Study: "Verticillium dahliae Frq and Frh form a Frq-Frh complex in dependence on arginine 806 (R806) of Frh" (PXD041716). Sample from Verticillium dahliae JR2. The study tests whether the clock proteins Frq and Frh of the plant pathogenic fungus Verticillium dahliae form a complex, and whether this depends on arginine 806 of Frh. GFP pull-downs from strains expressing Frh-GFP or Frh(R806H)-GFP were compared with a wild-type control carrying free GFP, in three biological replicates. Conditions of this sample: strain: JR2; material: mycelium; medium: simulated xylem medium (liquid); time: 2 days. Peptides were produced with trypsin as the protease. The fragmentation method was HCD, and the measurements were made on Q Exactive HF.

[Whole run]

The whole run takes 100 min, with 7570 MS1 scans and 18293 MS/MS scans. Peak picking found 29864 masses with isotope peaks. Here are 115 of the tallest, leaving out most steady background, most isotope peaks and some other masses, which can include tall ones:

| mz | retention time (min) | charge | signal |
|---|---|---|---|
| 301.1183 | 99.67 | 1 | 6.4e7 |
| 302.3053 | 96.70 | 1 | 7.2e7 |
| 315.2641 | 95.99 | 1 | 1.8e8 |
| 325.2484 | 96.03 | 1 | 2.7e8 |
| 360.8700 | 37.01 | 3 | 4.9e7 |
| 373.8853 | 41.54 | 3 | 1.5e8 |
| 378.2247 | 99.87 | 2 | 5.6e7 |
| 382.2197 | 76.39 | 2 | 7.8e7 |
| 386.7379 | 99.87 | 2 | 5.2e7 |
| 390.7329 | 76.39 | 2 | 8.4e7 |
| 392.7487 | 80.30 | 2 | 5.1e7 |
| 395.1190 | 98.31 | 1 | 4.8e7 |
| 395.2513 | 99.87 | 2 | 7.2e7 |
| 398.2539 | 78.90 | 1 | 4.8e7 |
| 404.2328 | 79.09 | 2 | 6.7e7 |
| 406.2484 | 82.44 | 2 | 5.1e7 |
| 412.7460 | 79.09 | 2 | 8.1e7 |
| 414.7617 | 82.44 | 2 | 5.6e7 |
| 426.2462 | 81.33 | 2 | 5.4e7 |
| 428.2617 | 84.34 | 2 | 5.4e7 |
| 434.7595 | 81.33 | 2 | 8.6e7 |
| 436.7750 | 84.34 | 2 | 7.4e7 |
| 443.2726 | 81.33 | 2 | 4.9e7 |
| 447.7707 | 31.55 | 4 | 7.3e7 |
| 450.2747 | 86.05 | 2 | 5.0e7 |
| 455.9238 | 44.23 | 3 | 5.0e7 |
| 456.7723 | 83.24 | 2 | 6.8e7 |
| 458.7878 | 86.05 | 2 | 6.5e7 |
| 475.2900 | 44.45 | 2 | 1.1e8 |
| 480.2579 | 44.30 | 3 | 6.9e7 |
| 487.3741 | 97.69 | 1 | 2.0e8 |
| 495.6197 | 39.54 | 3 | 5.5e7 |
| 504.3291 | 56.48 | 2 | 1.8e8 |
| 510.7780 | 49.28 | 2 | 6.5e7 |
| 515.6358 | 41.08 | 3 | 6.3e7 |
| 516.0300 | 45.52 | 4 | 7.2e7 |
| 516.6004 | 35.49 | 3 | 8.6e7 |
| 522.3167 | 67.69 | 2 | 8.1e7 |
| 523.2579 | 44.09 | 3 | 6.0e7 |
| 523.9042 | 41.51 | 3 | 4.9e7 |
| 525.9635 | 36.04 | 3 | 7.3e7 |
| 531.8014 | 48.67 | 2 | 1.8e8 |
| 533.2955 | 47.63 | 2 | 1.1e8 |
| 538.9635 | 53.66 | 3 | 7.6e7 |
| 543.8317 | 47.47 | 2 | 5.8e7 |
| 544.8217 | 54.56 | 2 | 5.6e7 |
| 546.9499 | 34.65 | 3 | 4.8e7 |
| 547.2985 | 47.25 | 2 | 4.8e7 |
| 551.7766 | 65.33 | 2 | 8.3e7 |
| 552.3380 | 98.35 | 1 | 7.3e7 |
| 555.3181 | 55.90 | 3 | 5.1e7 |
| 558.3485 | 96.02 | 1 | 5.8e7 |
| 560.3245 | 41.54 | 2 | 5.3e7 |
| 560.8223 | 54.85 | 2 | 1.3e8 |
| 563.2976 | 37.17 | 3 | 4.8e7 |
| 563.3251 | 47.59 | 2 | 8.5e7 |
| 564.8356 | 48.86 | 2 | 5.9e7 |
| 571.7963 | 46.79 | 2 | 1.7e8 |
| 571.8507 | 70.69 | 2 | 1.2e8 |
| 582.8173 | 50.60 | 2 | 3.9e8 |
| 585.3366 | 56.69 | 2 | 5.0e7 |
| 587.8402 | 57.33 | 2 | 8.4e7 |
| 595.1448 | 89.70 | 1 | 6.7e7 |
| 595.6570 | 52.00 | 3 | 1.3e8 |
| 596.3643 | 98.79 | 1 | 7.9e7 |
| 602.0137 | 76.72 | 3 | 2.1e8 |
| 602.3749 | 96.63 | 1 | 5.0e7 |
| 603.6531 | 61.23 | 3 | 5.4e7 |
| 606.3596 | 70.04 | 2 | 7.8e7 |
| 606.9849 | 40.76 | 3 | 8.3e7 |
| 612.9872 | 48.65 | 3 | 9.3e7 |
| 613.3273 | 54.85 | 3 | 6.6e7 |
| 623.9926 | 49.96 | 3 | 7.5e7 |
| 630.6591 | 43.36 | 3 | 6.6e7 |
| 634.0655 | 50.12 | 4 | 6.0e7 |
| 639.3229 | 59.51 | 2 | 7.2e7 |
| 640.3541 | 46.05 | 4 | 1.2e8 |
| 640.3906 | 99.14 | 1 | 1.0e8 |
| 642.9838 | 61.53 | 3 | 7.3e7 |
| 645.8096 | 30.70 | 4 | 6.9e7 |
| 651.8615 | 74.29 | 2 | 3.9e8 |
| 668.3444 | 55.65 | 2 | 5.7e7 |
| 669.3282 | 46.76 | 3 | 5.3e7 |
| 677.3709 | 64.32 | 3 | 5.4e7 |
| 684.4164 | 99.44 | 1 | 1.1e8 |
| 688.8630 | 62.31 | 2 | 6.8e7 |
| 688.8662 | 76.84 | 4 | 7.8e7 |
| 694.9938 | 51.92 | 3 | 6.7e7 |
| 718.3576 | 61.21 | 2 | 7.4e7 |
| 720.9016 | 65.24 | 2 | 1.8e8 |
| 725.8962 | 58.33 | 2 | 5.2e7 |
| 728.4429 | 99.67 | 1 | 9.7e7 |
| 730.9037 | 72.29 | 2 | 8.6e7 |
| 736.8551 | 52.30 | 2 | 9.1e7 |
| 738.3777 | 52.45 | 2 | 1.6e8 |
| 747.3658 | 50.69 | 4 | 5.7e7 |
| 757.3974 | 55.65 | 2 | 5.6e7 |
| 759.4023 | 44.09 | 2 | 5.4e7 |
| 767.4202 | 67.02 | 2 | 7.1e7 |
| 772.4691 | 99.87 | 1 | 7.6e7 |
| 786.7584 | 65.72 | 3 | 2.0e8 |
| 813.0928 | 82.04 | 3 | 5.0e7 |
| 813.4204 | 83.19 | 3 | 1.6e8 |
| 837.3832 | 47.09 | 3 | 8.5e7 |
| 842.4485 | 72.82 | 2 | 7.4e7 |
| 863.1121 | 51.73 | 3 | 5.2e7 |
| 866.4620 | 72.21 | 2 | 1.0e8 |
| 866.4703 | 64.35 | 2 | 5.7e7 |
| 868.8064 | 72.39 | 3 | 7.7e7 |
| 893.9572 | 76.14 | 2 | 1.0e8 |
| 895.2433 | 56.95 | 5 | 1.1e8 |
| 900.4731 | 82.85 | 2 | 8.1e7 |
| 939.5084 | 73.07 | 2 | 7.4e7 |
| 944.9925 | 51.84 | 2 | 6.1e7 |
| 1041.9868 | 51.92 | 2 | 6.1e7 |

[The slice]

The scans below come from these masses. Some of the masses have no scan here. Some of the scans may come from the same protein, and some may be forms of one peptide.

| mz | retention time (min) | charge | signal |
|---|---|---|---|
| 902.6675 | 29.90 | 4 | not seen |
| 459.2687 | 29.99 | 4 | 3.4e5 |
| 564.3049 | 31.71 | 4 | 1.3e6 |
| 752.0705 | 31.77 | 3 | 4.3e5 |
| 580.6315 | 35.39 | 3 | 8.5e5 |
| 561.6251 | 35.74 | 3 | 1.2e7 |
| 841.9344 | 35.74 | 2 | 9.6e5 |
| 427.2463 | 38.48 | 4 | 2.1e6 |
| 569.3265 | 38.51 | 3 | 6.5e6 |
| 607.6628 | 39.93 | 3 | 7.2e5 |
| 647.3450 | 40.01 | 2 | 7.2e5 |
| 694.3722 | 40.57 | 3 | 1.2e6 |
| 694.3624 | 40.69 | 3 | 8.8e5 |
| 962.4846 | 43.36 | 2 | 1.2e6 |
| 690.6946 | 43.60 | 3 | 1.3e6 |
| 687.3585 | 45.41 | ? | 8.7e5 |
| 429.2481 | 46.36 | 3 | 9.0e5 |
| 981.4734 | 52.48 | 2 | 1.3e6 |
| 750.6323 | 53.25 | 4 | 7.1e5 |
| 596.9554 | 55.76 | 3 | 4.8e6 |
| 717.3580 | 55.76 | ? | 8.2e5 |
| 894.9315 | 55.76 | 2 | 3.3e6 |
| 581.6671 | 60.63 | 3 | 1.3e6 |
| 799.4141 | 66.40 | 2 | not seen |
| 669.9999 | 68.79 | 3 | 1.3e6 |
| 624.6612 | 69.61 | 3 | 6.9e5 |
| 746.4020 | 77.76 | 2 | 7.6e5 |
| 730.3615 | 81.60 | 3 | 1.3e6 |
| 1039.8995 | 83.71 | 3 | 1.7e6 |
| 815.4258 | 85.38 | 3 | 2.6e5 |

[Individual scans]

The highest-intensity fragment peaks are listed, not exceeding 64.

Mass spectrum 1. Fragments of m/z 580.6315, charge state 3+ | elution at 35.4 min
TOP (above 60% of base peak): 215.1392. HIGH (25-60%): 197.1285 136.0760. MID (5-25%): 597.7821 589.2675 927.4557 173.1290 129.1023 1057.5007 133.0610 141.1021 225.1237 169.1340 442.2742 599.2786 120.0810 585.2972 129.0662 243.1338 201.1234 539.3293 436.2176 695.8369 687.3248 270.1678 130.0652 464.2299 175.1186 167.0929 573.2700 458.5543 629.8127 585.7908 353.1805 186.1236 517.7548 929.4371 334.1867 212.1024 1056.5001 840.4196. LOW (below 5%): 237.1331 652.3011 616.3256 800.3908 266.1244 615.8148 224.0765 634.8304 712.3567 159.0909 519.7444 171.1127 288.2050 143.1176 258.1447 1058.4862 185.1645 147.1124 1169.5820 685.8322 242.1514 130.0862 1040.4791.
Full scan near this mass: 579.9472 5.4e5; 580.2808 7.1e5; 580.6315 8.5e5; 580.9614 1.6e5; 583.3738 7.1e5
Ion assignments: 147.1124 (y1), 599.2786 (y4), 712.3567 (y5), 840.4196 (y7), 927.4557 (y8), 464.2299 (y8++), 1056.5001 (y9), 1169.5820 (y10), 585.2972 (y10++), 634.8304 (y11++), 243.1338 (b2), 129.1023 (y1-H2O), 130.0862 (y1-NH3), 258.1447 (y2-H2O), 519.7444 (y9-H2O++), 225.1237 (b2-H2O), 353.1805 (b3-H2O), 215.1392 (a2), 242.1514 (internal-GAL)
Peptide call: ELQTVLESGALH(+57.02)EEK (60%) / ELQTVLESGALHE(+57.02)EK (15%)
From: Pyruvate decarboxylase (BJF96_g4239, A0AA44WJD1), if the peptide is right

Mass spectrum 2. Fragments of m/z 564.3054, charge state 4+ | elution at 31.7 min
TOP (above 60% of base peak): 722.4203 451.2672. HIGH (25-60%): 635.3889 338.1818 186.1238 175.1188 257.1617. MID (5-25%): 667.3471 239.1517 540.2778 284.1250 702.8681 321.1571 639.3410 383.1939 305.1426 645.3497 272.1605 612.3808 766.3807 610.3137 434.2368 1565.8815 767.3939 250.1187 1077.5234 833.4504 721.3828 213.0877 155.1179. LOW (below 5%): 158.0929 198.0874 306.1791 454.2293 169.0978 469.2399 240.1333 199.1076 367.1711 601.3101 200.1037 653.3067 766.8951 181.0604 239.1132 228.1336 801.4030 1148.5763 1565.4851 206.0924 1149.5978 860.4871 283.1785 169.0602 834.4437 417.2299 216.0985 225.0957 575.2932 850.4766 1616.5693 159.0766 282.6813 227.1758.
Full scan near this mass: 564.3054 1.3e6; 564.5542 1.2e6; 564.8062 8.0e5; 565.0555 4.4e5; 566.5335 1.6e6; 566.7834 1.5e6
Ion assignments: 175.1188 (y1), 338.1818 (y2), 451.2672 (y3), 282.6813 (y4++), 635.3889 (y5), 722.4203 (y6), 850.4766 (y7), 186.1238 (b2), 257.1617 (b3), 469.2399 (b5), 540.2778 (b6), 639.3410 (b7), 667.3471 (b13++), 702.8681 (b14++), 766.8951 (b15++), 158.0929 (y1-NH3), 321.1571 (y2-NH3), 434.2368 (y3-NH3), 833.4504 (y7-NH3), 417.2299 (y7-NH3++), 169.0978 (b2-NH3), 239.1517 (b3-H2O), 240.1333 (b3-NH3), 801.4030 (b16-H2O++), 159.0766 (internal-SA), 198.0874 (internal-TN-H2O), 200.1037 (internal-AQ), 213.0877 (internal-PD), 216.0985 (internal-TN), 227.1758 (internal-LL), 239.1132 (internal-TH), 272.1605 (internal-SAL), 284.1250 (internal-APD), 367.1711 (internal-THQ), 383.1939 (internal-PDAV), 767.3939 (b15++ iso1)
Peptide call: GKAPDAVLTHQTNAQSALLYR (99%)
From: MaoC-like domain-containing protein (BJF96_g7838, A0AA44WEB5)

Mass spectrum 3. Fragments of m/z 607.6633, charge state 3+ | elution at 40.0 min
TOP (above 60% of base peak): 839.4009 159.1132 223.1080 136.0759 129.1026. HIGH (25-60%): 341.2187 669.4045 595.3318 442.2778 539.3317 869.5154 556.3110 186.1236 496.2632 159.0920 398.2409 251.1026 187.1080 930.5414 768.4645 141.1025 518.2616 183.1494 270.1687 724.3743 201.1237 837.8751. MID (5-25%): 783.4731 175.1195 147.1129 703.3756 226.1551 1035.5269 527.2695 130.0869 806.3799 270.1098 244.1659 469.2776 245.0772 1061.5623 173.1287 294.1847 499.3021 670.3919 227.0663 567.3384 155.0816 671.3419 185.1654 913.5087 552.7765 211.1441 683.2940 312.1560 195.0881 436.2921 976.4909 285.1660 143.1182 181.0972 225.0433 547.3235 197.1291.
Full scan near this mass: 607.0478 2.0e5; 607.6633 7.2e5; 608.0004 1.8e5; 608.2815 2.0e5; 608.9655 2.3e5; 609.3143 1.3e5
Ion assignments: 147.1129 (y1), 244.1659 (y2), 341.2187 (y3), 398.2409 (y4), 469.2776 (y5), 556.3110 (y6), 768.4645 (y8), 869.5154 (y9), 285.1660 (b2), 496.2632 (b5), 595.3318 (b6), 724.3743 (b7), 839.4009 (b8), 527.2695 (b10++), 129.1026 (y1-H2O), 130.0869 (y1-NH3), 226.1551 (y2-H2O), 1035.5269 (b10-H2O), 518.2616 (b10-H2O++), 703.3756 (b14-H2O++), 567.3384 (a6)
Peptide call: (+57.02)-RAPGGVEDITVISAGPPK (70%)
From: Probable electron transfer flavoprotein subunit beta (BJF96_g2509, A0AA44WQK7), if the peptide is right

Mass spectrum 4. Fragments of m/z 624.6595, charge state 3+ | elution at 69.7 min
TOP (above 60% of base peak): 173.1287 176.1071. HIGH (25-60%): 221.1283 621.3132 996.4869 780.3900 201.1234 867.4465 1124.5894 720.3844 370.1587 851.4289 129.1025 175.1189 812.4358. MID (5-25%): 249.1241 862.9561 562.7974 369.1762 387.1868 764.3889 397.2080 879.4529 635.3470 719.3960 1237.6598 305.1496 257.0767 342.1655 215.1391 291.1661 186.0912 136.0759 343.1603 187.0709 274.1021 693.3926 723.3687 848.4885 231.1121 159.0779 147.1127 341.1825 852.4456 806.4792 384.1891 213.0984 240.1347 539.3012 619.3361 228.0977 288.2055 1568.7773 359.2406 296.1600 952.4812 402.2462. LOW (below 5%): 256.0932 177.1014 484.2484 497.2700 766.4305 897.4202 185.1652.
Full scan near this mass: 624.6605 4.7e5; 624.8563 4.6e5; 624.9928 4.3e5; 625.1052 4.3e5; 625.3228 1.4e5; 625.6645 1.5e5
Ion assignments: 175.1189 (y1), 621.3132 (y5), 720.3844 (y6), 867.4465 (y7), 996.4869 (y8), 1124.5894 (y9), 562.7974 (y9++), 1237.6598 (y10), 619.3361 (y10++), 719.3960 (y12++), 812.4358 (y14++), 862.9561 (y15++), 249.1241 (b2), 231.1121 (b2-H2O), 221.1283 (a2), 256.0932 (internal-GES-H2O), 274.1021 (internal-GES), 387.1868 (internal-GESL)
Peptide call: FTGESLIKEFVGQNFR (99%)
From: HAD-superfamily hydrolase (BJF96_g6066, A0A2J8D7C1)

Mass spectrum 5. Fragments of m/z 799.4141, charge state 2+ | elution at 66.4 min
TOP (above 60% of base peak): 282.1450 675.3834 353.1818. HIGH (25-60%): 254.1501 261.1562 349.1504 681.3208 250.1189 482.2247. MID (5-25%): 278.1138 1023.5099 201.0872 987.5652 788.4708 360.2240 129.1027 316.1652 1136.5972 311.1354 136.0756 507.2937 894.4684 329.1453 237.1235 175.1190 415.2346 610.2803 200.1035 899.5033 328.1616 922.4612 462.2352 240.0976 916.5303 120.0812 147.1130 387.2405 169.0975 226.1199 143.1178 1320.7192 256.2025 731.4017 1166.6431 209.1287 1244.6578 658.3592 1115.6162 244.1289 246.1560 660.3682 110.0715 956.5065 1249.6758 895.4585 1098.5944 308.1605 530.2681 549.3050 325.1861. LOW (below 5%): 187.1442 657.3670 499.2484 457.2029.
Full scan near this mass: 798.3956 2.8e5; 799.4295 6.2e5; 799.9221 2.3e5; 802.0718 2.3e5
Ion assignments: 175.1190 (y1), 246.1560 (y2), 660.3682 (y6), 731.4017 (y7), 894.4684 (y8), 1023.5099 (y9), 1136.5972 (y10), 1249.6758 (y11), 1320.7192 (y12), 278.1138 (b2), 349.1504 (b3), 462.2352 (b4), 250.1189 (a2), 136.0756 (imm Y)
Peptide call: (+57.02)-GYALIEYATLAEAR (70%)
From: RRM domain-containing protein (BJF96_g4386, A0AA44WKE5), if the peptide is right

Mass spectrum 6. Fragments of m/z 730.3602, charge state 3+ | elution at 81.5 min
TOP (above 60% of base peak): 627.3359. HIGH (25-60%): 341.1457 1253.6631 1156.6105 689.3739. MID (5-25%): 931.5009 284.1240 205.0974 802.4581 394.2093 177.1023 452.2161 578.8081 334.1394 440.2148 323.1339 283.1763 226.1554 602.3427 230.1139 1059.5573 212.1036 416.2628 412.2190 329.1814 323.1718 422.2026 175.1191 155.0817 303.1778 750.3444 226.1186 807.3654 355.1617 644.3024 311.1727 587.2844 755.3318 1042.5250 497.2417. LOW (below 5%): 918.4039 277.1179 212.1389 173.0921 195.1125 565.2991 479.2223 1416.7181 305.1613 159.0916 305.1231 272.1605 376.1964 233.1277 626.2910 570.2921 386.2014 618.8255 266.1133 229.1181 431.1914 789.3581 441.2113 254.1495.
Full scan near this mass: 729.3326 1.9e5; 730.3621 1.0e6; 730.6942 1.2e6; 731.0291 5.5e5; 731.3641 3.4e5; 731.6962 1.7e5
Ion assignments: 175.1191 (y1), 303.1778 (y2), 416.2628 (y3), 602.3427 (y4), 689.3739 (y5), 802.4581 (y6), 931.5009 (y7), 1059.5573 (y8), 1156.6105 (y9), 578.8081 (y9++), 1253.6631 (y10), 627.3359 (y10++), 1416.7181 (y11), 284.1240 (b3), 341.1457 (b4), 440.2148 (b5), 644.3024 (b7), 1042.5250 (y8-NH3), 570.2921 (y9-NH3++), 618.8255 (y10-NH3++), 266.1133 (b3-H2O), 323.1339 (b4-H2O), 422.2026 (b5-H2O), 479.2223 (b6-H2O), 626.2910 (b7-H2O), 755.3318 (b8-H2O), 918.4039 (b9-H2O), 412.2190 (a5), 155.0817 (internal-GP), 177.1023 (internal-GF-CO), 195.1125 (internal-PP), 205.0974 (internal-GF), 212.1036 (internal-GPG), 226.1186 (internal-PQ), 254.1495 (internal-PGV), 277.1179 (internal-FE), 311.1727 (internal-GPGV), 323.1718 (internal-PPQ), 334.1394 (internal-GFE), 355.1617 (internal-PQE), 452.2161 (internal-PPQE), 565.2991 (internal-PPQEI), 587.2844 (internal-PGVGFE), 159.0916 (imm W)
Peptide call: (+42.01)-SGPGVGFEYPPQEISWLQR (99%)
From: MaoC-like domain-containing protein (BJF96_g7838, A0AA44WEB5)

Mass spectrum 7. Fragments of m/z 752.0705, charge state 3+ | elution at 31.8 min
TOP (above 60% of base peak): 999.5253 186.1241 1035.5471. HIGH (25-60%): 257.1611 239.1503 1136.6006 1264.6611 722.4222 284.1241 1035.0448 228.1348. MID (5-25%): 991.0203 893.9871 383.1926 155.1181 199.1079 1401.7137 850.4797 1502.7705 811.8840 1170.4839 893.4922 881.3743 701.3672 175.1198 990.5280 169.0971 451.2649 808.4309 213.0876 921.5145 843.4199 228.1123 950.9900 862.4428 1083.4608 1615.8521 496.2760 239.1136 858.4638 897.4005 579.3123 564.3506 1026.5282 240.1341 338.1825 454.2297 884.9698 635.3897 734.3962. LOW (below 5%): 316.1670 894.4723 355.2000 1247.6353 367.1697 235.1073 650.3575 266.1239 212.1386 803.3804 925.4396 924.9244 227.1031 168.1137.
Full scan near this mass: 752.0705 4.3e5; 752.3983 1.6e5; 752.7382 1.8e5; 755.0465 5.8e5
Same neutral mass as scan 2, in a different charge state and at about the same time. Recurring here: that scan's b2, b3, y1, y2, y3, y5, y6 and y7.
Ion assignments: 175.1198 (y1), 338.1825 (y2), 451.2649 (y3), 564.3506 (y4), 635.3897 (y5), 722.4222 (y6), 850.4797 (y7), 921.5145 (y8), 1035.5471 (y9), 1136.6006 (y10), 1264.6611 (y11), 1401.7137 (y12), 701.3672 (y12++), 1502.7705 (y13), 1615.8521 (y14), 808.4309 (y14++), 893.4922 (y16++), 950.9900 (y17++), 999.5253 (y18++), 1035.0448 (y19++), 186.1241 (b2), 257.1611 (b3), 990.5280 (b10), 1247.6353 (y11-NH3), 884.9698 (y16-NH3++), 991.0203 (y18-NH3++), 1026.5282 (y19-NH3++), 168.1137 (b2-H2O), 169.0971 (b2-NH3), 239.1503 (b3-H2O), 240.1341 (b3-NH3), 213.0876 (internal-PD), 239.1136 (internal-TH), 266.1239 (internal-HQ), 284.1241 (internal-APD), 367.1697 (internal-THQ), 383.1926 (internal-PDAV), 496.2760 (internal-PDAVL), 893.9871 (y16++ iso1)
Peptide call: GKAPDAVLTHQTNAQSALLYR (99%)
From: MaoC-like domain-containing protein (BJF96_g7838, A0AA44WEB5)

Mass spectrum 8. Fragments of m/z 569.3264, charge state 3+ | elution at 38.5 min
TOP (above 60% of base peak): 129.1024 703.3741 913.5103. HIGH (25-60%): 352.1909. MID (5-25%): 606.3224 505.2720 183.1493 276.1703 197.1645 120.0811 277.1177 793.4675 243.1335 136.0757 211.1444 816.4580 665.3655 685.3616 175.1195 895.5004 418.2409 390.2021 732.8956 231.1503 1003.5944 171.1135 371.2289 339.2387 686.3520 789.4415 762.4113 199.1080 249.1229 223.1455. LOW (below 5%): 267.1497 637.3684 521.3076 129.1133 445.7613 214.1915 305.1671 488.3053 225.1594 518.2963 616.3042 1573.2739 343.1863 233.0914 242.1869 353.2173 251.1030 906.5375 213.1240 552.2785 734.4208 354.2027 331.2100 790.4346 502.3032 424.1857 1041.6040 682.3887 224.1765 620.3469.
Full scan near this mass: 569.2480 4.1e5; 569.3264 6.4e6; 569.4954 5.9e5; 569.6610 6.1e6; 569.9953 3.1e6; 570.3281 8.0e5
Ion assignments: 175.1195 (y1), 331.2100 (y3), 418.2409 (y4), 505.2720 (y5), 606.3224 (y6), 703.3741 (y7), 352.1909 (y7++), 816.4580 (y8), 913.5103 (y9), 1041.6040 (y10), 521.3076 (y10++), 732.8956 (y13++), 789.4415 (y14++), 242.1869 (b2), 371.2289 (b3), 518.2963 (b4), 665.3655 (b5), 793.4675 (b6), 445.7613 (b7++), 1003.5944 (b8), 502.3032 (b8++), 685.3616 (y7-H2O), 686.3520 (y7-NH3), 343.1863 (y7-H2O++), 895.5004 (y9-H2O), 224.1765 (b2-H2O), 225.1594 (b2-NH3), 353.2173 (b3-H2O), 354.2027 (b3-NH3), 214.1915 (a2), 637.3684 (a5), 171.1135 (internal-PT-CO), 183.1493 (internal-PL-CO), 199.1080 (internal-PT), 211.1444 (internal-PL), 243.1335 (internal-IE), 249.1229 (internal-EF-CO), 276.1703 (internal-FK), 277.1177 (internal-EF), 339.2387 (internal-KPL), 390.2021 (internal-IEF), 424.1857 (internal-EFF), 552.2785 (internal-EFFK), 120.0811 (imm F), 129.1133 (imm R)
Peptide call: KIEFFKPLPTSSVGR (99%)
From: MaoC-like domain-containing protein (BJF96_g7838, A0AA44WEB5)

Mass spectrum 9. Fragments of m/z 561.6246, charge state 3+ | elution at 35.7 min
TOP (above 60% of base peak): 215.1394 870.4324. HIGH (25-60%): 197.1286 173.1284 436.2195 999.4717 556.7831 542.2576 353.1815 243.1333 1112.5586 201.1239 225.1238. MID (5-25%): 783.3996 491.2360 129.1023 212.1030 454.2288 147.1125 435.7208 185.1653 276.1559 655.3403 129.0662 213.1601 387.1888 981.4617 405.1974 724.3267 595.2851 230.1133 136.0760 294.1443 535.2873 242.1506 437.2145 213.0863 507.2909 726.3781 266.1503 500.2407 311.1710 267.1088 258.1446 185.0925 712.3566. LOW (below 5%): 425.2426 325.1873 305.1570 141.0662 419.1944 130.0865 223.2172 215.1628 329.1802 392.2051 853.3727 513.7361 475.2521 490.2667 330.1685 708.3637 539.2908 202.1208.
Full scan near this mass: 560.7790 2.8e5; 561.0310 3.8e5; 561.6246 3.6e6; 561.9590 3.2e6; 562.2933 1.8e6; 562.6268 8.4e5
Ion assignments: 147.1125 (y1), 276.1559 (y2), 405.1974 (y3), 542.2576 (y4), 655.3403 (y5), 726.3781 (y6), 783.3996 (y7), 392.2051 (y7++), 870.4324 (y8), 435.7208 (y8++), 999.4717 (y9), 500.2407 (y9++), 1112.5586 (y10), 556.7831 (y10++), 243.1333 (b2), 129.1023 (y1-H2O), 130.0865 (y1-NH3), 258.1446 (y2-H2O), 387.1888 (y3-H2O), 708.3637 (y6-H2O), 981.4617 (y9-H2O), 491.2360 (y9-H2O++), 712.3566 (y13-NH3++), 225.1238 (b2-H2O), 353.1815 (b3-H2O), 454.2288 (b4-H2O), 215.1394 (a2), 129.0662 (internal-GA), 173.1284 (internal-TV-CO), 185.1653 (internal-VL-CO), 201.1239 (internal-TV), 202.1208 (internal-QT-CO), 212.1030 (internal-QT-H2O), 213.1601 (internal-VL), 230.1133 (internal-QT), 242.1506 (internal-LQ), 267.1088 (internal-HE), 311.1710 (internal-QTV-H2O), 329.1802 (internal-QTV), 330.1685 (internal-LES)
Peptide call: ELQTVLESGALHEEK (99%)
From: Pyruvate decarboxylase (BJF96_g4239, A0AA44WJD1)

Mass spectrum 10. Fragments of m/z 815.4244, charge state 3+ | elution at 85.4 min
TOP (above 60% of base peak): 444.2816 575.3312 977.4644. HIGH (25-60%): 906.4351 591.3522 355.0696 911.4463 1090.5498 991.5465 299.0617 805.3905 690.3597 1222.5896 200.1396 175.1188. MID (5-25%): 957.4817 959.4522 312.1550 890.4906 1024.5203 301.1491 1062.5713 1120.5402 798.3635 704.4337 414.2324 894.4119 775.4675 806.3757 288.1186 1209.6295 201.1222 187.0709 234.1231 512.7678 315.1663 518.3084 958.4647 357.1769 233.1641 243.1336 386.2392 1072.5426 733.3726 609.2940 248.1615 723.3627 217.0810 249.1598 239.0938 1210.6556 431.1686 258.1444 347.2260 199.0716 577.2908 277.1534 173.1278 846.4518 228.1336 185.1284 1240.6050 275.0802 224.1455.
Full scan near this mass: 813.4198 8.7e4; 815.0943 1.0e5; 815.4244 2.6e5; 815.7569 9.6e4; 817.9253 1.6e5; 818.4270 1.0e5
Ion assignments: 347.2260 (y3), 444.2816 (y4), 591.3522 (y5), 704.4337 (y6), 775.4675 (y7), 890.4906 (y8), 991.5465 (y9), 1062.5713 (y10), 1209.6295 (y11), 301.1491 (b3), 414.2324 (b4), 957.4817 (b9), 1120.5402 (b10), 386.2392 (a4), 288.1186 (internal-ATD), 315.1663 (internal-SNL), 431.1686 (internal-NC(+57.02)GV)
Peptide call: VSNLINC(+57.02)GVYLFATDAIFPSIK isolated at M+2 (70%) / VSNLIN(+0.98)C(+57.02)GVYLFATDAIFPSIK isolated at M+1 (15%)
From: Mannose-1-phosphate guanyltransferase (BJF96_g8063, A0A2J8DF84)
Likely interfering peptide: LGPVDNSDIIESILATDDGPFVR (3+, m/z 815.08): 175.1188 (y1), 518.3084 (y4), 575.3312 (y5), 798.3635 (b8), 911.4463 (b9), 977.4644 (y9), 1024.5203 (b10), 1090.5498 (y10), 1240.6050 (b12)

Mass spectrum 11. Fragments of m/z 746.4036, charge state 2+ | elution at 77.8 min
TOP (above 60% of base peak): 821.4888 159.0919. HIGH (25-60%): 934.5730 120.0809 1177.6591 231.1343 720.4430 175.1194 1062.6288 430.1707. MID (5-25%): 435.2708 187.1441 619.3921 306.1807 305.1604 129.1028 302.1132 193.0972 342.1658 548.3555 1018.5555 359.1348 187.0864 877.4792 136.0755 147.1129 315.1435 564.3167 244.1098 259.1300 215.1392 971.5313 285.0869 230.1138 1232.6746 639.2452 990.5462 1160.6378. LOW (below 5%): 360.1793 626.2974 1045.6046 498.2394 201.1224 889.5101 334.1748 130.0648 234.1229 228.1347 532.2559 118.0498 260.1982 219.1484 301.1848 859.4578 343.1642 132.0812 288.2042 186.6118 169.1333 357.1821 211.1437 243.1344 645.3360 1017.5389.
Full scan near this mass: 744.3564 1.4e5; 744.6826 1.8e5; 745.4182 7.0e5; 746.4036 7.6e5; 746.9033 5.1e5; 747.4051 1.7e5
Ion assignments: 175.1194 (y1), 288.2042 (y2), 435.2708 (y3), 548.3555 (y4), 619.3921 (y5), 720.4430 (y6), 821.4888 (y7), 934.5730 (y8), 1062.6288 (y9), 1177.6591 (y10), 315.1435 (b3), 430.1707 (b4), 1045.6046 (y9-NH3), 1160.6378 (y10-NH3), 187.1441 (internal-LT-CO), 215.1392 (internal-LT), 244.1098 (internal-GW), 302.1132 (internal-WD), 359.1348 (internal-GWD), 120.0809 (imm F), 159.0919 (imm W)
Peptide call: AGWDQLTTALFIR (99%)
From: Hydroxyquinol 1,2-dioxygenase (VDGE_02450, A0A444RL52)

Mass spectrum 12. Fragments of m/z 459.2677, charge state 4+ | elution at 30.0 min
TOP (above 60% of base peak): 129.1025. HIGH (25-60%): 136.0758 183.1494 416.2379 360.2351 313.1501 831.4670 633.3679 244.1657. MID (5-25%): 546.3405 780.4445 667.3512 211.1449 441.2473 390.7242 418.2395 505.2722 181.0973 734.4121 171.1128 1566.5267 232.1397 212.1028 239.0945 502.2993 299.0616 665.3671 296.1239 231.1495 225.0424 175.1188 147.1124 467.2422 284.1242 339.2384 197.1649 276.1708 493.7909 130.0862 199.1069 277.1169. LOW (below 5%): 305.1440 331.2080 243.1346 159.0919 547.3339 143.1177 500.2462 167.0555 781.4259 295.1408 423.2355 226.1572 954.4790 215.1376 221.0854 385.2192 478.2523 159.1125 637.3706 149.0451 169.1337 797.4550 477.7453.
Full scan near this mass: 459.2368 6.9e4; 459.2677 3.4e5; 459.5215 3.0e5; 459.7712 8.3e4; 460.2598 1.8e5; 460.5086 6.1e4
Relative to scan 8, the neutral mass is about 128.08 Da heavier. The peaks in common include scan 8's b5 and b8++. Shifted by that mass, divided by the ion's charge: that scan's y5 to 633.3679 (y6 here), y6 to 734.4121 (y7 here), y7 to 831.4670 (y8 here), y7++ to 416.2379 (y8++ here).
Ion assignments: 147.1124 (y1), 360.2351 (y3), 546.3405 (y5), 633.3679 (y6), 734.4121 (y7), 831.4670 (y8), 416.2379 (y8++), 665.3671 (b5), 502.2993 (b8++), 129.1025 (y1-H2O), 130.0862 (y1-NH3), 493.7909 (b8-NH3++), 637.3706 (a5), 339.2384 (internal-KPL), 423.2355 (internal-FFK)
Peptide call: KIEFFKPLPTSSVGRK (90%)
From: MaoC-like domain-containing protein (BJF96_g7838, A0AA44WEB5)

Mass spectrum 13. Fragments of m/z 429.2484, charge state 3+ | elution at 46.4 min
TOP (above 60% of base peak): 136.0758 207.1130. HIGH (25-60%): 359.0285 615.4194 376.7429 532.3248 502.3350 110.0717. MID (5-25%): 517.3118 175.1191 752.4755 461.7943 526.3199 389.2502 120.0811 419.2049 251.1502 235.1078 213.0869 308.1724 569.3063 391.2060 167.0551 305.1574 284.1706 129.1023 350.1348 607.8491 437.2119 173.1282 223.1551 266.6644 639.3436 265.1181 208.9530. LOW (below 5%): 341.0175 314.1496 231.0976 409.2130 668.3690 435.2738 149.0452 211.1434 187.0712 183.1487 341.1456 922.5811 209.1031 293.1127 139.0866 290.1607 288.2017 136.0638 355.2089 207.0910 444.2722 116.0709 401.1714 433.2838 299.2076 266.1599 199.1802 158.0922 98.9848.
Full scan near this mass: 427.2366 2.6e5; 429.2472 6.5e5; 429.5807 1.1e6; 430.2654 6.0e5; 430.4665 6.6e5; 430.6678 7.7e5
Ion assignments: 175.1191 (y1), 288.2017 (y2), 389.2502 (y3), 502.3350 (y4), 615.4194 (y5), 752.4755 (y6), 376.7429 (y6++), 433.2838 (y7++), 922.5811 (y8), 461.7943 (y8++), 526.3199 (y9++), 607.8491 (y10++), 235.1078 (b2), 158.0922 (y1-NH3), 299.2076 (y5-H2O++), 517.3118 (y9-H2O++), 207.1130 (a2), 187.0712 (internal-EG), 223.1551 (internal-LH-CO), 251.1502 (internal-LH), 265.1181 (internal-YE-CO), 293.1127 (internal-YE), 308.1724 (internal-GLH), 350.1348 (internal-YEG), 437.2119 (internal-EGLH), 110.0717 (imm H), 136.0758 (imm Y)
Peptide call: AYEGLHLLTIR (99%)
From: PCI domain-containing protein (BJF96_g2781, A0AA44WNJ1)

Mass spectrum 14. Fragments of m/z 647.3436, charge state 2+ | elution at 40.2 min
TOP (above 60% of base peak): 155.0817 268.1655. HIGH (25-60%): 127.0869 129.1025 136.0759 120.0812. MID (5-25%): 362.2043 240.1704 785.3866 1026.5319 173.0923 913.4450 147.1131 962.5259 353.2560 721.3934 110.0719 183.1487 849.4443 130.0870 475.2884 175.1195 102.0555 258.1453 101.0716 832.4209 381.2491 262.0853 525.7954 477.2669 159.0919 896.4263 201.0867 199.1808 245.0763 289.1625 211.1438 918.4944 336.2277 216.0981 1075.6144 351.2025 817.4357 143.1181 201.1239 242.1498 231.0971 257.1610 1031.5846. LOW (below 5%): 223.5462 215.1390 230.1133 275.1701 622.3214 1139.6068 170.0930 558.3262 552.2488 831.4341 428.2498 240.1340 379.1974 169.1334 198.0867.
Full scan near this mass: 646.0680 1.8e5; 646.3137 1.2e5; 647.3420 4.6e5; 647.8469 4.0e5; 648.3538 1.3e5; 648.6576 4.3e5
Ion assignments: 147.1131 (y1), 275.1701 (y2), 362.2043 (y3), 475.2884 (y4), 622.3214 (y5), 785.3866 (y6), 913.4450 (y7), 1026.5319 (y8), 1139.6068 (y9), 155.0817 (b2), 268.1655 (b3), 381.2491 (b4), 129.1025 (y1-H2O), 130.0870 (y1-NH3), 257.1610 (y2-H2O), 258.1453 (y2-NH3), 558.3262 (y5-CH4SO), 721.3934 (y6-CH4SO), 849.4443 (y7-CH4SO), 896.4263 (y7-NH3), 962.5259 (y8-CH4SO), 1075.6144 (y9-CH4SO), 127.0869 (a2), 240.1704 (a3), 353.2560 (a4), 183.1487 (internal-PL-CO), 198.0867 (internal-SQ-H2O), 201.1239 (internal-IS), 211.1438 (internal-PL), 216.0981 (internal-SQ), 242.1498 (internal-LQ), 552.2488 (internal-LQYM(+15.99)), 101.0716 (imm Q), 136.0759 (imm Y)
Peptide call: GPLLQYM(+15.99)ISQK (99%)
From: Pyruvate decarboxylase (BJF96_g4239, A0AA44WJD1)

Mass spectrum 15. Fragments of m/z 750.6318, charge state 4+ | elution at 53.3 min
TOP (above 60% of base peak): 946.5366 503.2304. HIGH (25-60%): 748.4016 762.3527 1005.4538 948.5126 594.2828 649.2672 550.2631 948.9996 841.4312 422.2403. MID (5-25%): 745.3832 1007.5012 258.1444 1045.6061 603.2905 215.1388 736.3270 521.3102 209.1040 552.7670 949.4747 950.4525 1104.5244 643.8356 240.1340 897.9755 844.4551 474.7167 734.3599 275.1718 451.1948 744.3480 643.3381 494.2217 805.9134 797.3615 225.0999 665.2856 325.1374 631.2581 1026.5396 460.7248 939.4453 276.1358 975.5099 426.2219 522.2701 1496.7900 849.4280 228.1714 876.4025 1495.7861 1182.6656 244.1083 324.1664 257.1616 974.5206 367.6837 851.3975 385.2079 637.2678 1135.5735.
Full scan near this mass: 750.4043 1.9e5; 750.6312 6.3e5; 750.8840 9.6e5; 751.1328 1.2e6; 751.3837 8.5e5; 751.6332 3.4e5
Ion assignments: 275.1718 (y2), 422.2403 (y3), 521.3102 (y4), 946.5366 (y8), 1045.6061 (y9), 1182.6656 (y10), 1495.7861 (y13), 748.4016 (y13++), 805.9134 (y14++), 841.4312 (y15++), 897.9755 (y16++), 1026.5396 (y19++), 209.1040 (b2), 649.2672 (b6), 325.1374 (b6++), 762.3527 (b7), 474.7167 (b8++), 1005.4538 (b9), 503.2304 (b9++), 1104.5244 (b10), 552.7670 (b10++), 603.2905 (b11++), 257.1616 (y2-H2O), 258.1444 (y2-NH3), 631.2581 (b6-H2O), 744.3480 (b7-H2O), 494.2217 (b9-H2O++), 594.2828 (b11-H2O++), 734.3599 (a7), 215.1388 (internal-TL), 225.0999 (internal-HS), 244.1083 (internal-WG), 276.1358 (internal-FQ), 324.1664 (internal-SHV), 451.1948 (internal-PESH), 550.2631 (internal-PESHV), 1496.7900 (y13 iso1)
Peptide call: AHSHSEIWGVTLADPESHVPSQIVFQK (99%)
From: Phosphatidylinositol transfer protein SFH5 (BJF96_g8047, A0A2J8BV69)

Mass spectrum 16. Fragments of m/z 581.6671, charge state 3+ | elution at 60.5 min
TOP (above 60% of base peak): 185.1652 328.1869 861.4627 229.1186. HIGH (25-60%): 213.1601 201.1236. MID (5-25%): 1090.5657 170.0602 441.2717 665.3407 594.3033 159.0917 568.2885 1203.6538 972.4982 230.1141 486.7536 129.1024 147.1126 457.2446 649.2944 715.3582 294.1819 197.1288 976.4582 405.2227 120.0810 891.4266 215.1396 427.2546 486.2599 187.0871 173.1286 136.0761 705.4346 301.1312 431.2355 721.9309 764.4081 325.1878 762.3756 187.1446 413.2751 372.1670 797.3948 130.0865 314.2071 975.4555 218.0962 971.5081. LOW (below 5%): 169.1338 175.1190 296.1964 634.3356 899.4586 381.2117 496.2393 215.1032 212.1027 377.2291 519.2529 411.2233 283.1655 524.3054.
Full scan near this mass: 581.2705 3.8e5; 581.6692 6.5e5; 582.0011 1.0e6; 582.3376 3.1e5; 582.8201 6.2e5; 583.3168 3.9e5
Ion assignments: 147.1126 (y1), 294.1819 (y2), 457.2446 (y3), 594.3033 (y4), 665.3407 (y5), 764.4081 (y6), 861.4627 (y7), 431.2355 (y7++), 1090.5657 (y9), 1203.6538 (y10), 213.1601 (b2), 328.1869 (b3), 441.2717 (b4), 129.1024 (y1-H2O), 130.0865 (y1-NH3), 972.4982 (y8-NH3), 486.7536 (y8-NH3++), 185.1652 (a2), 413.2751 (a4), 169.1338 (internal-PV-CO), 187.1446 (internal-LT-CO), 197.1288 (internal-PV), 201.1236 (internal-DL-CO), 212.1027 (internal-TQ-H2O), 215.1032 (internal-VD), 215.1396 (internal-LT), 229.1186 (internal-DL), 230.1141 (internal-TQ), 296.1964 (internal-VLT-H2O), 301.1312 (internal-HY), 314.2071 (internal-VLT), 325.1878 (internal-QPV), 372.1670 (internal-AHY), 405.2227 (internal-PVAH), 427.2546 (internal-VDLV), 568.2885 (internal-PVAHY), 715.3582 (internal-PVAHYF), 120.0810 (imm F), 136.0761 (imm Y)
Peptide call: IVDLVLTQPVAHYFK (99%)
From: AB hydrolase-1 domain-containing protein (BJF96_g7481, A0A2J8DPK6)

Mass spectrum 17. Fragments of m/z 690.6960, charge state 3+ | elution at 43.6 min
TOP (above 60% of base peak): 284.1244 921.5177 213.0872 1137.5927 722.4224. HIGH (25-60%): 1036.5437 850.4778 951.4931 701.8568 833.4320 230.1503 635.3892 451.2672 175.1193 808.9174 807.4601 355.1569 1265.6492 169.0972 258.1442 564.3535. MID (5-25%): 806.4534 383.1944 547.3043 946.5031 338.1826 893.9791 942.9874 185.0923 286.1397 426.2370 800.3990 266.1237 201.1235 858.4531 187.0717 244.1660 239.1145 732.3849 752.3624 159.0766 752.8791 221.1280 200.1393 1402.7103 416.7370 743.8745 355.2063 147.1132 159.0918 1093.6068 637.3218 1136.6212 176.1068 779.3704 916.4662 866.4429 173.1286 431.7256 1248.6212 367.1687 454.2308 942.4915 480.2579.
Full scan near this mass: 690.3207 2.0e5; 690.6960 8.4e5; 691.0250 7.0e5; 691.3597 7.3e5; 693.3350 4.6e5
Against scan 7, this peptide measures about 184.12 Da lighter. Recurring here: that scan's y1, y2, y3, y4, y5, y6, y7 and y8.
Ion assignments: 175.1193 (y1), 338.1826 (y2), 451.2672 (y3), 564.3535 (y4), 635.3892 (y5), 722.4224 (y6), 850.4778 (y7), 921.5177 (y8), 1036.5437 (y9), 1137.5927 (y10), 1265.6492 (y11), 1402.7103 (y12), 701.8568 (y12++), 808.9174 (y14++), 858.4531 (y15++), 893.9791 (y16++), 951.4931 (y17++), 169.0972 (b2), 284.1244 (b3), 454.2308 (b5), 416.7370 (y7-H2O++), 1248.6212 (y11-NH3), 743.8745 (y13-NH3++), 942.4915 (y17-H2O++), 426.2370 (a5), 159.0766 (internal-SA), 185.0923 (internal-PD-CO), 187.0717 (internal-DA), 213.0872 (internal-PD), 239.1145 (internal-TH), 266.1237 (internal-HQ), 286.1397 (internal-DAV), 383.1944 (internal-PDAV), 480.2579 (internal-LTHQ), 942.9874 (y17-H2O++ iso1)
Peptide call: APDAVLTHQTN(+0.98)AQSALLYR (99%)
From: MaoC-like domain-containing protein (BJF96_g7838, A0AA44WEB5)

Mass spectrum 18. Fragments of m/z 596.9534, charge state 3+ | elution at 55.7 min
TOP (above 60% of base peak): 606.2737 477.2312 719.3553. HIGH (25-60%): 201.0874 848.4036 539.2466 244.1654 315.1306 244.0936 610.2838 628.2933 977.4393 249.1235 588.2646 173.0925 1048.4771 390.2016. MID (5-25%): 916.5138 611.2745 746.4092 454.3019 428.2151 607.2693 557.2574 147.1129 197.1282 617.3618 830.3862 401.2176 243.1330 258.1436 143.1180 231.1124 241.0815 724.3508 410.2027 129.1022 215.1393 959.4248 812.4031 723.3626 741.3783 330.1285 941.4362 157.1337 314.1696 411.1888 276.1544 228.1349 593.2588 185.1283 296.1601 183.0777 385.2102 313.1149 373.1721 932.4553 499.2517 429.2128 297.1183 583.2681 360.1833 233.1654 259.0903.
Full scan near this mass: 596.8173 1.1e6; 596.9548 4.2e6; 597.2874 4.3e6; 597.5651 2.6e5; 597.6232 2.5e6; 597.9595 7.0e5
Ion assignments: 147.1129 (y1), 276.1544 (y2), 390.2016 (y3), 477.2312 (y4), 606.2737 (y5), 719.3553 (y6), 360.1833 (y6++), 848.4036 (y7), 977.4393 (y8), 1048.4771 (y9), 201.0874 (b2), 314.1696 (b3), 428.2151 (b4), 557.2574 (b5), 628.2933 (b6), 741.3783 (b7), 812.4031 (b8), 129.1022 (y1-H2O), 258.1436 (y2-H2O), 373.1721 (y3-NH3), 588.2646 (y5-H2O), 830.3862 (y7-H2O), 959.4248 (y8-H2O), 183.0777 (b2-H2O), 296.1601 (b3-H2O), 410.2027 (b4-H2O), 411.1888 (b4-NH3), 539.2466 (b5-H2O), 610.2838 (b6-H2O), 611.2745 (b6-NH3), 723.3626 (b7-H2O), 724.3508 (b7-NH3), 173.0925 (a2), 157.1337 (internal-AL-CO), 185.1283 (internal-AL), 215.1393 (internal-EL-CO), 228.1349 (internal-LN), 241.0815 (internal-EE-H2O), 243.1330 (internal-EL), 244.0936 (internal-NE), 259.0903 (internal-EE), 297.1183 (internal-NEA-H2O), 315.1306 (internal-NEA), 330.1285 (internal-AEE), 385.2102 (internal-EALA)
Peptide call: EALNEALAEELESNEK (99%)
From: Pyruvate dehydrogenase E1 component subunit beta (BJF96_g3642, A0A2J8DTF1)

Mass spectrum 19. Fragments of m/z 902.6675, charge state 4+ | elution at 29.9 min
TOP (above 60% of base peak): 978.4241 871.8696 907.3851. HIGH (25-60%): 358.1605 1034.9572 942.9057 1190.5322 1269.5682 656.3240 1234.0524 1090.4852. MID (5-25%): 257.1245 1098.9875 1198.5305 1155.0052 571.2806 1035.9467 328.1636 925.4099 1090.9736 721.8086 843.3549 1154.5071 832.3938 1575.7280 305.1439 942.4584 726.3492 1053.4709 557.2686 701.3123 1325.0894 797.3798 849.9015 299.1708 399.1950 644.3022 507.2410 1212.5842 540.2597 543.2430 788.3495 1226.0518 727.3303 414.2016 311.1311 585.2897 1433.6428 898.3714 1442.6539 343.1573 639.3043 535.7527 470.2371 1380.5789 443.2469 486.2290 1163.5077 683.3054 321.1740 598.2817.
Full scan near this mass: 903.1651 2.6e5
Ion assignments: 321.1740 (y3), 507.2410 (y5), 701.3123 (y6), 788.3495 (y7), 925.4099 (y8), 1053.4709 (y10), 1190.5322 (y11), 721.8086 (y13++), 843.3549 (y16++), 871.8696 (y17++), 907.3851 (y18++), 942.9057 (y19++), 978.4241 (y20++), 1034.9572 (y21++), 1098.9875 (y22++), 1198.5305 (y24++), 1234.0524 (y25++), 1269.5682 (y26++), 358.1605 (b3), 585.2897 (b5), 656.3240 (b6), 942.4584 (b9), 1212.5842 (b12), 1154.5071 (b35+++), 683.3054 (y6-H2O), 898.3714 (y18-H2O++), 1090.4852 (y22-NH3++), 1325.0894 (y27-NH3++), 639.3043 (b6-NH3), 797.3798 (b8-NH3), 257.1245 (internal-QQ), 299.1708 (internal-LNA), 328.1636 (internal-AQQ), 399.1950 (internal-AQQA)
Peptide call: IEDLNASAQQAAAQQLAAAGGADHDHAGHSH(+57.02)GESSK (55%) / IEDLNASAQQAAAQQLAAAGGADHDHAGH(+57.02)SHGESSK (5%) / IEDLNASAQQAAAQQLAAAGGADHDHAGHSHGE(+57.02)SSK (5%)
From: Nascent polypeptide-associated complex subunit alpha (VDGE_02506, A0A2J8E1S8), if the peptide is right

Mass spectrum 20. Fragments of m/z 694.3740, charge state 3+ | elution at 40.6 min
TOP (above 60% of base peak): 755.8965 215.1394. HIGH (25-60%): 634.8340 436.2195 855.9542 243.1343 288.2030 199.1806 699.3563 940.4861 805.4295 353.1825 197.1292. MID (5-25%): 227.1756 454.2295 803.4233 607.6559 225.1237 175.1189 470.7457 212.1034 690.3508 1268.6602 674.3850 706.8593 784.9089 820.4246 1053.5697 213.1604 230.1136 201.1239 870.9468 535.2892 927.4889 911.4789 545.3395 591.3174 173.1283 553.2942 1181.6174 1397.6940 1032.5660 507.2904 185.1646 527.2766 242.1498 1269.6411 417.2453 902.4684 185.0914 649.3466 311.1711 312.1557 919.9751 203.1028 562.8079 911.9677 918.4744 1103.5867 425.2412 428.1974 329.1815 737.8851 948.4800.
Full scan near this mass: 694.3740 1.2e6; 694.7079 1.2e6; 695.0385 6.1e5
Against scan 9, this peptide measures about 398.25 Da heavier. Shared peaks include scan 9's b2. Moved by the same mass, divided by the ion's charge: that scan's y4 to 940.4861 (y7 here), y5 to 1053.5697 (y8 here), y7++ to 591.3174 (y10++ here), y8 to 1268.6602 (y11 here), y8++ to 634.8340 (y11++ here).
Ion assignments: 175.1189 (y1), 288.2030 (y2), 417.2453 (y3), 545.3395 (y4), 674.3850 (y5), 803.4233 (y6), 940.4861 (y7), 470.7457 (y7++), 1053.5697 (y8), 562.8079 (y9++), 1181.6174 (y10), 591.3174 (y10++), 1268.6602 (y11), 634.8340 (y11++), 1397.6940 (y12), 699.3563 (y12++), 755.8965 (y13++), 805.4295 (y14++), 855.9542 (y15++), 919.9751 (y16++), 243.1343 (b2), 329.1815 (y5-NH3++), 690.3508 (y12-H2O++), 911.4789 (y16-NH3++), 225.1237 (b2-H2O), 353.1825 (b3-H2O), 454.2295 (b4-H2O), 553.2942 (b5-H2O), 215.1394 (a2), 173.1283 (internal-TV-CO), 185.1646 (internal-VL-CO), 201.1239 (internal-TV), 212.1034 (internal-QT-H2O), 213.1604 (internal-VL), 230.1136 (internal-QT), 242.1498 (internal-LQ)
Peptide call: ELQTVLESGALHEEKELR (90%)
From: Pyruvate decarboxylase (BJF96_g4239, A0AA44WJD1)

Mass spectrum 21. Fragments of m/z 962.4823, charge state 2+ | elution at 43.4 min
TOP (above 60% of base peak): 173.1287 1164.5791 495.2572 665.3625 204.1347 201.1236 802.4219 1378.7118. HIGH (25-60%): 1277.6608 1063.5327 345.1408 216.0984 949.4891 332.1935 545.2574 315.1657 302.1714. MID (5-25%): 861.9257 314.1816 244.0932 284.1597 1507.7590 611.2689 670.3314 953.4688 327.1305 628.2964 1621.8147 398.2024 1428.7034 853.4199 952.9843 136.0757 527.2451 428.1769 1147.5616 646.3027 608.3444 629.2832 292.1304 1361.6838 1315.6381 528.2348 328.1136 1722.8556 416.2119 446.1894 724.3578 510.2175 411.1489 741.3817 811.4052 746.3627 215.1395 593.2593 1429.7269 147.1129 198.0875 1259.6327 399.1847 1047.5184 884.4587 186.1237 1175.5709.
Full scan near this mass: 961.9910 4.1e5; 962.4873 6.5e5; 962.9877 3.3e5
Ion assignments: 147.1129 (y1), 204.1347 (y2), 332.1935 (y3), 495.2572 (y4), 608.3444 (y5), 665.3625 (y6), 802.4219 (y7), 949.4891 (y8), 1063.5327 (y9), 1164.5791 (y10), 1277.6608 (y11), 1378.7118 (y12), 1507.7590 (y13), 811.4052 (y14++), 1722.8556 (y15), 861.9257 (y15++), 201.1236 (b2), 302.1714 (b3), 416.2119 (b4), 545.2574 (b5), 646.3027 (b6), 1315.6381 (b12), 1428.7034 (b13), 186.1237 (y2-H2O), 314.1816 (y3-H2O), 315.1657 (y3-NH3), 1147.5616 (y10-NH3), 1361.6838 (y12-NH3), 853.4199 (y15-NH3++), 284.1597 (b3-H2O), 398.2024 (b4-H2O), 399.1847 (b4-NH3), 527.2451 (b5-H2O), 528.2348 (b5-NH3), 628.2964 (b6-H2O), 629.2832 (b6-NH3), 741.3817 (b7-H2O), 173.1287 (a2), 952.9843 (precursor-H2O++), 953.4688 (precursor-NH3++), 198.0875 (internal-TN-H2O), 215.1395 (internal-LT), 216.0984 (internal-TN), 244.0932 (internal-NE), 292.1304 (internal-YQ), 327.1305 (internal-TNE-H2O), 345.1408 (internal-TNE), 446.1894 (internal-TNET), 136.0757 (imm Y)
Peptide call: SLTNETLTNFHGIYQGK isolated at M+1 (99%)
From: Pyruvate decarboxylase (BJF96_g4239, A0AA44WJD1)

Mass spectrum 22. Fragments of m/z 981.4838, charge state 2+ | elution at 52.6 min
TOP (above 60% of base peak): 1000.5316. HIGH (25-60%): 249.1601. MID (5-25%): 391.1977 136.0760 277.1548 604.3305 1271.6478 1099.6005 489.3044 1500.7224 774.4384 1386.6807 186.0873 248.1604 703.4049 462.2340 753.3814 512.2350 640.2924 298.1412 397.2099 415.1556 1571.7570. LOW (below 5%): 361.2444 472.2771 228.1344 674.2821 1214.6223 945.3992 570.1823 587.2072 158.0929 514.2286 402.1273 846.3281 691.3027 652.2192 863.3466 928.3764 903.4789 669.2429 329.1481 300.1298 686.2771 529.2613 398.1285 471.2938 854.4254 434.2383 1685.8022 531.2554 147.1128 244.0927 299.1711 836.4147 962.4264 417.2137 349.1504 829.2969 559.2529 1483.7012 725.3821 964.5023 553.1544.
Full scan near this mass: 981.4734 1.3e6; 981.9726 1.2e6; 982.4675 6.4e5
Ion assignments: 147.1128 (y1), 248.1604 (y2), 361.2444 (y3), 489.3044 (y4), 604.3305 (y5), 703.4049 (y6), 774.4384 (y7), 903.4789 (y8), 1000.5316 (y9), 1099.6005 (y10), 1214.6223 (y11), 1271.6478 (y12), 1386.6807 (y13), 1500.7224 (y14), 1571.7570 (y15), 1685.8022 (y16), 277.1548 (b2), 391.1977 (b3), 462.2340 (b4), 691.3027 (b6), 863.3466 (b8), 962.4264 (b9), 471.2938 (y4-H2O), 472.2771 (y4-NH3), 1483.7012 (y14-NH3), 559.2529 (b5-NH3), 674.2821 (b6-NH3), 846.3281 (b8-NH3), 945.3992 (b9-NH3), 249.1601 (a2), 434.2383 (a4), 158.0929 (internal-NA-CO), 186.0873 (internal-NA), 228.1344 (internal-LN), 244.0927 (internal-DQ), 298.1412 (internal-PEA), 299.1711 (internal-LNA), 300.1298 (internal-NAN), 397.2099 (internal-VPEA), 402.1273 (internal-NDGD), 415.1556 (internal-NAND), 512.2350 (internal-PEAVD), 640.2924 (internal-PEAVDQ), 136.0760 (imm Y)
Peptide call: YLNANDGDVPEAVDQLTK (99%)
From: Phosphatidylinositol transfer protein SFH5 (BJF96_g8047, A0A2J8BV69)

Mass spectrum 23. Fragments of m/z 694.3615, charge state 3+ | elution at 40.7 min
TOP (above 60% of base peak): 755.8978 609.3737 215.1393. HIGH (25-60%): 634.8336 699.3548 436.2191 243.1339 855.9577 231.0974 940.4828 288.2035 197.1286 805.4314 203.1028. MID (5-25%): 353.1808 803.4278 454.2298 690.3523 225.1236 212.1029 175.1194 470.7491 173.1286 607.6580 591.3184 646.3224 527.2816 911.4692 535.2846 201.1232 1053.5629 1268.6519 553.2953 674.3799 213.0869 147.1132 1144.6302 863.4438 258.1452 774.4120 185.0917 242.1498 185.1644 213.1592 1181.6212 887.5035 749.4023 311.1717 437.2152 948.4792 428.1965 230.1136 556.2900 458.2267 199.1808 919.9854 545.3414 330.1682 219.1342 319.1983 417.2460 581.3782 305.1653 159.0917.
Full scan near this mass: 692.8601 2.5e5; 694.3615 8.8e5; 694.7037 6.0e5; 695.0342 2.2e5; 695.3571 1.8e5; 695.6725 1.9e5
The same precursor as scan 20 and at about the same time. Recurring here: scan 20's y10++, y11, y11++, y12++, y13++, y14++, y15++ and y16++.
Ion assignments: 175.1194 (y1), 288.2035 (y2), 417.2460 (y3), 545.3414 (y4), 674.3799 (y5), 803.4278 (y6), 940.4828 (y7), 470.7491 (y7++), 1053.5629 (y8), 1181.6212 (y10), 591.3184 (y10++), 1268.6519 (y11), 634.8336 (y11++), 699.3548 (y12++), 755.8978 (y13++), 805.4314 (y14++), 855.9577 (y15++), 919.9854 (y16++), 243.1339 (b2), 690.3523 (y12-H2O++), 911.4692 (y16-NH3++), 225.1236 (b2-H2O), 353.1808 (b3-H2O), 454.2298 (b4-H2O), 553.2953 (b5-H2O), 215.1393 (a2), 173.1286 (internal-TV-CO), 185.1644 (internal-VL-CO), 201.1232 (internal-TV), 212.1029 (internal-QT-H2O), 213.1592 (internal-VL), 230.1136 (internal-QT), 242.1498 (internal-LQ), 258.1452 (internal-EK), 330.1682 (internal-LES)
Peptide call: ELQTVLESGALHEEKELR (90%)
From: Pyruvate decarboxylase (BJF96_g4239, A0AA44WJD1)

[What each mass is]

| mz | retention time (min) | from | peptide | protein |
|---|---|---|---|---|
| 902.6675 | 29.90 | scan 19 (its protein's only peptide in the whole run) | IEDLNASAQQAAAQQLAAAGGADHDHAGHSH(+57.02)GESSK (uncertain) | Nascent polypeptide-associated complex subunit alpha (A0A2J8E1S8), if the peptide is right (rests on one peptide) |
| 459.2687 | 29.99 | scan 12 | KIEFFKPLPTSSVGRK | MaoC-like domain-containing protein (A0AA44WEB5) |
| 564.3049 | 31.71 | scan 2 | GKAPDAVLTHQTNAQSALLYR | MaoC-like domain-containing protein (A0AA44WEB5) |
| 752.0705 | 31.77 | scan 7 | GKAPDAVLTHQTNAQSALLYR | MaoC-like domain-containing protein (A0AA44WEB5) |
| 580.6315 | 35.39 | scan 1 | ELQTVLESGALH(+57.02)EEK (uncertain) | Pyruvate decarboxylase (A0AA44WJD1), if the peptide is right |
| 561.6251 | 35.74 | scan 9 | ELQTVLESGALHEEK | Pyruvate decarboxylase (A0AA44WJD1) |
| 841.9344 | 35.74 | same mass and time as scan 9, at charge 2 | ELQTVLESGALHEEK | Pyruvate decarboxylase (A0AA44WJD1) |
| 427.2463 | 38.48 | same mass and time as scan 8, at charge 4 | KIEFFKPLPTSSVGR | MaoC-like domain-containing protein (A0AA44WEB5) |
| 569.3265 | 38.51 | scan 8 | KIEFFKPLPTSSVGR | MaoC-like domain-containing protein (A0AA44WEB5) |
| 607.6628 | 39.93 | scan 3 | (+57.02)-RAPGGVEDITVISAGPPK (uncertain) | Probable electron transfer flavoprotein subunit beta (A0AA44WQK7), if the peptide is right |
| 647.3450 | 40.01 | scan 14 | GPLLQYM(+15.99)ISQK | Pyruvate decarboxylase (A0AA44WJD1) |
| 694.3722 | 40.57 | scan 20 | ELQTVLESGALHEEKELR | Pyruvate decarboxylase (A0AA44WJD1) |
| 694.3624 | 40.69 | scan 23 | ELQTVLESGALHEEKELR | Pyruvate decarboxylase (A0AA44WJD1) |
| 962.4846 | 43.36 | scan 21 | SLTNETLTNFHGIYQGK isolated at M+1 | Pyruvate decarboxylase (A0AA44WJD1) |
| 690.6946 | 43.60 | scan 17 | APDAVLTHQTN(+0.98)AQSALLYR | MaoC-like domain-containing protein (A0AA44WEB5) |
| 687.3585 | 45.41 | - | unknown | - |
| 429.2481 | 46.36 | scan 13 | AYEGLHLLTIR | PCI domain-containing protein (A0AA44WNJ1) |
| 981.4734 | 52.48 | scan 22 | YLNANDGDVPEAVDQLTK | Phosphatidylinositol transfer protein SFH5 (A0A2J8BV69) |
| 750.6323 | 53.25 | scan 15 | AHSHSEIWGVTLADPESHVPSQIVFQK | Phosphatidylinositol transfer protein SFH5 (A0A2J8BV69) |
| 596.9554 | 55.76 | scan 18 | EALNEALAEELESNEK | Pyruvate dehydrogenase E1 component subunit beta (A0A2J8DTF1) |
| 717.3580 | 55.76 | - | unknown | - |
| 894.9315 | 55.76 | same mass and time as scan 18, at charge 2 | EALNEALAEELESNEK | Pyruvate dehydrogenase E1 component subunit beta (A0A2J8DTF1) |
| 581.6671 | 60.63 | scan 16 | IVDLVLTQPVAHYFK | AB hydrolase-1 domain-containing protein (A0A2J8DPK6) |
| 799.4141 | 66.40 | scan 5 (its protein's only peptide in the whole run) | (+57.02)-GYALIEYATLAEAR (uncertain) | RRM domain-containing protein (A0AA44WKE5), if the peptide is right (rests on one peptide) |
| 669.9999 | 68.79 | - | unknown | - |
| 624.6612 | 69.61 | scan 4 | FTGESLIKEFVGQNFR | HAD-superfamily hydrolase (A0A2J8D7C1) |
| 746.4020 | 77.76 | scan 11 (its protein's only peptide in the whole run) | AGWDQLTTALFIR | Hydroxyquinol 1,2-dioxygenase (A0A444RL52) (rests on one peptide) |
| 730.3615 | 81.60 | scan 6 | (+42.01)-SGPGVGFEYPPQEISWLQR | MaoC-like domain-containing protein (A0AA44WEB5) |
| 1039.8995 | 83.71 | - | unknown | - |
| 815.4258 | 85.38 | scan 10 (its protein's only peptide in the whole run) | VSNLINC(+57.02)GVYLFATDAIFPSIK isolated at M+2 (uncertain) | Mannose-1-phosphate guanyltransferase (A0A2J8DF84) (rests on one peptide) |

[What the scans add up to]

- Scans 2, 6, 7, 8, 12 and 17: 5 peptides of MaoC-like domain-containing protein (BJF96_g7838, A0AA44WEB5). These scans cover residues 2-20, 94-109 and 175-195 of its 309 residues.
- Scans 9, 14, 20, 21 and 23: 4 peptides of Pyruvate decarboxylase (BJF96_g4239, A0AA44WJD1). These scans cover residues 249-265, 528-545 and 559-569 of its 575 residues. Scan 1 may belong here too.
- Scans 15 and 22: 2 peptides of Phosphatidylinositol transfer protein SFH5 (BJF96_g8047, A0A2J8BV69). These scans cover residues 120-164 of its 377 residues.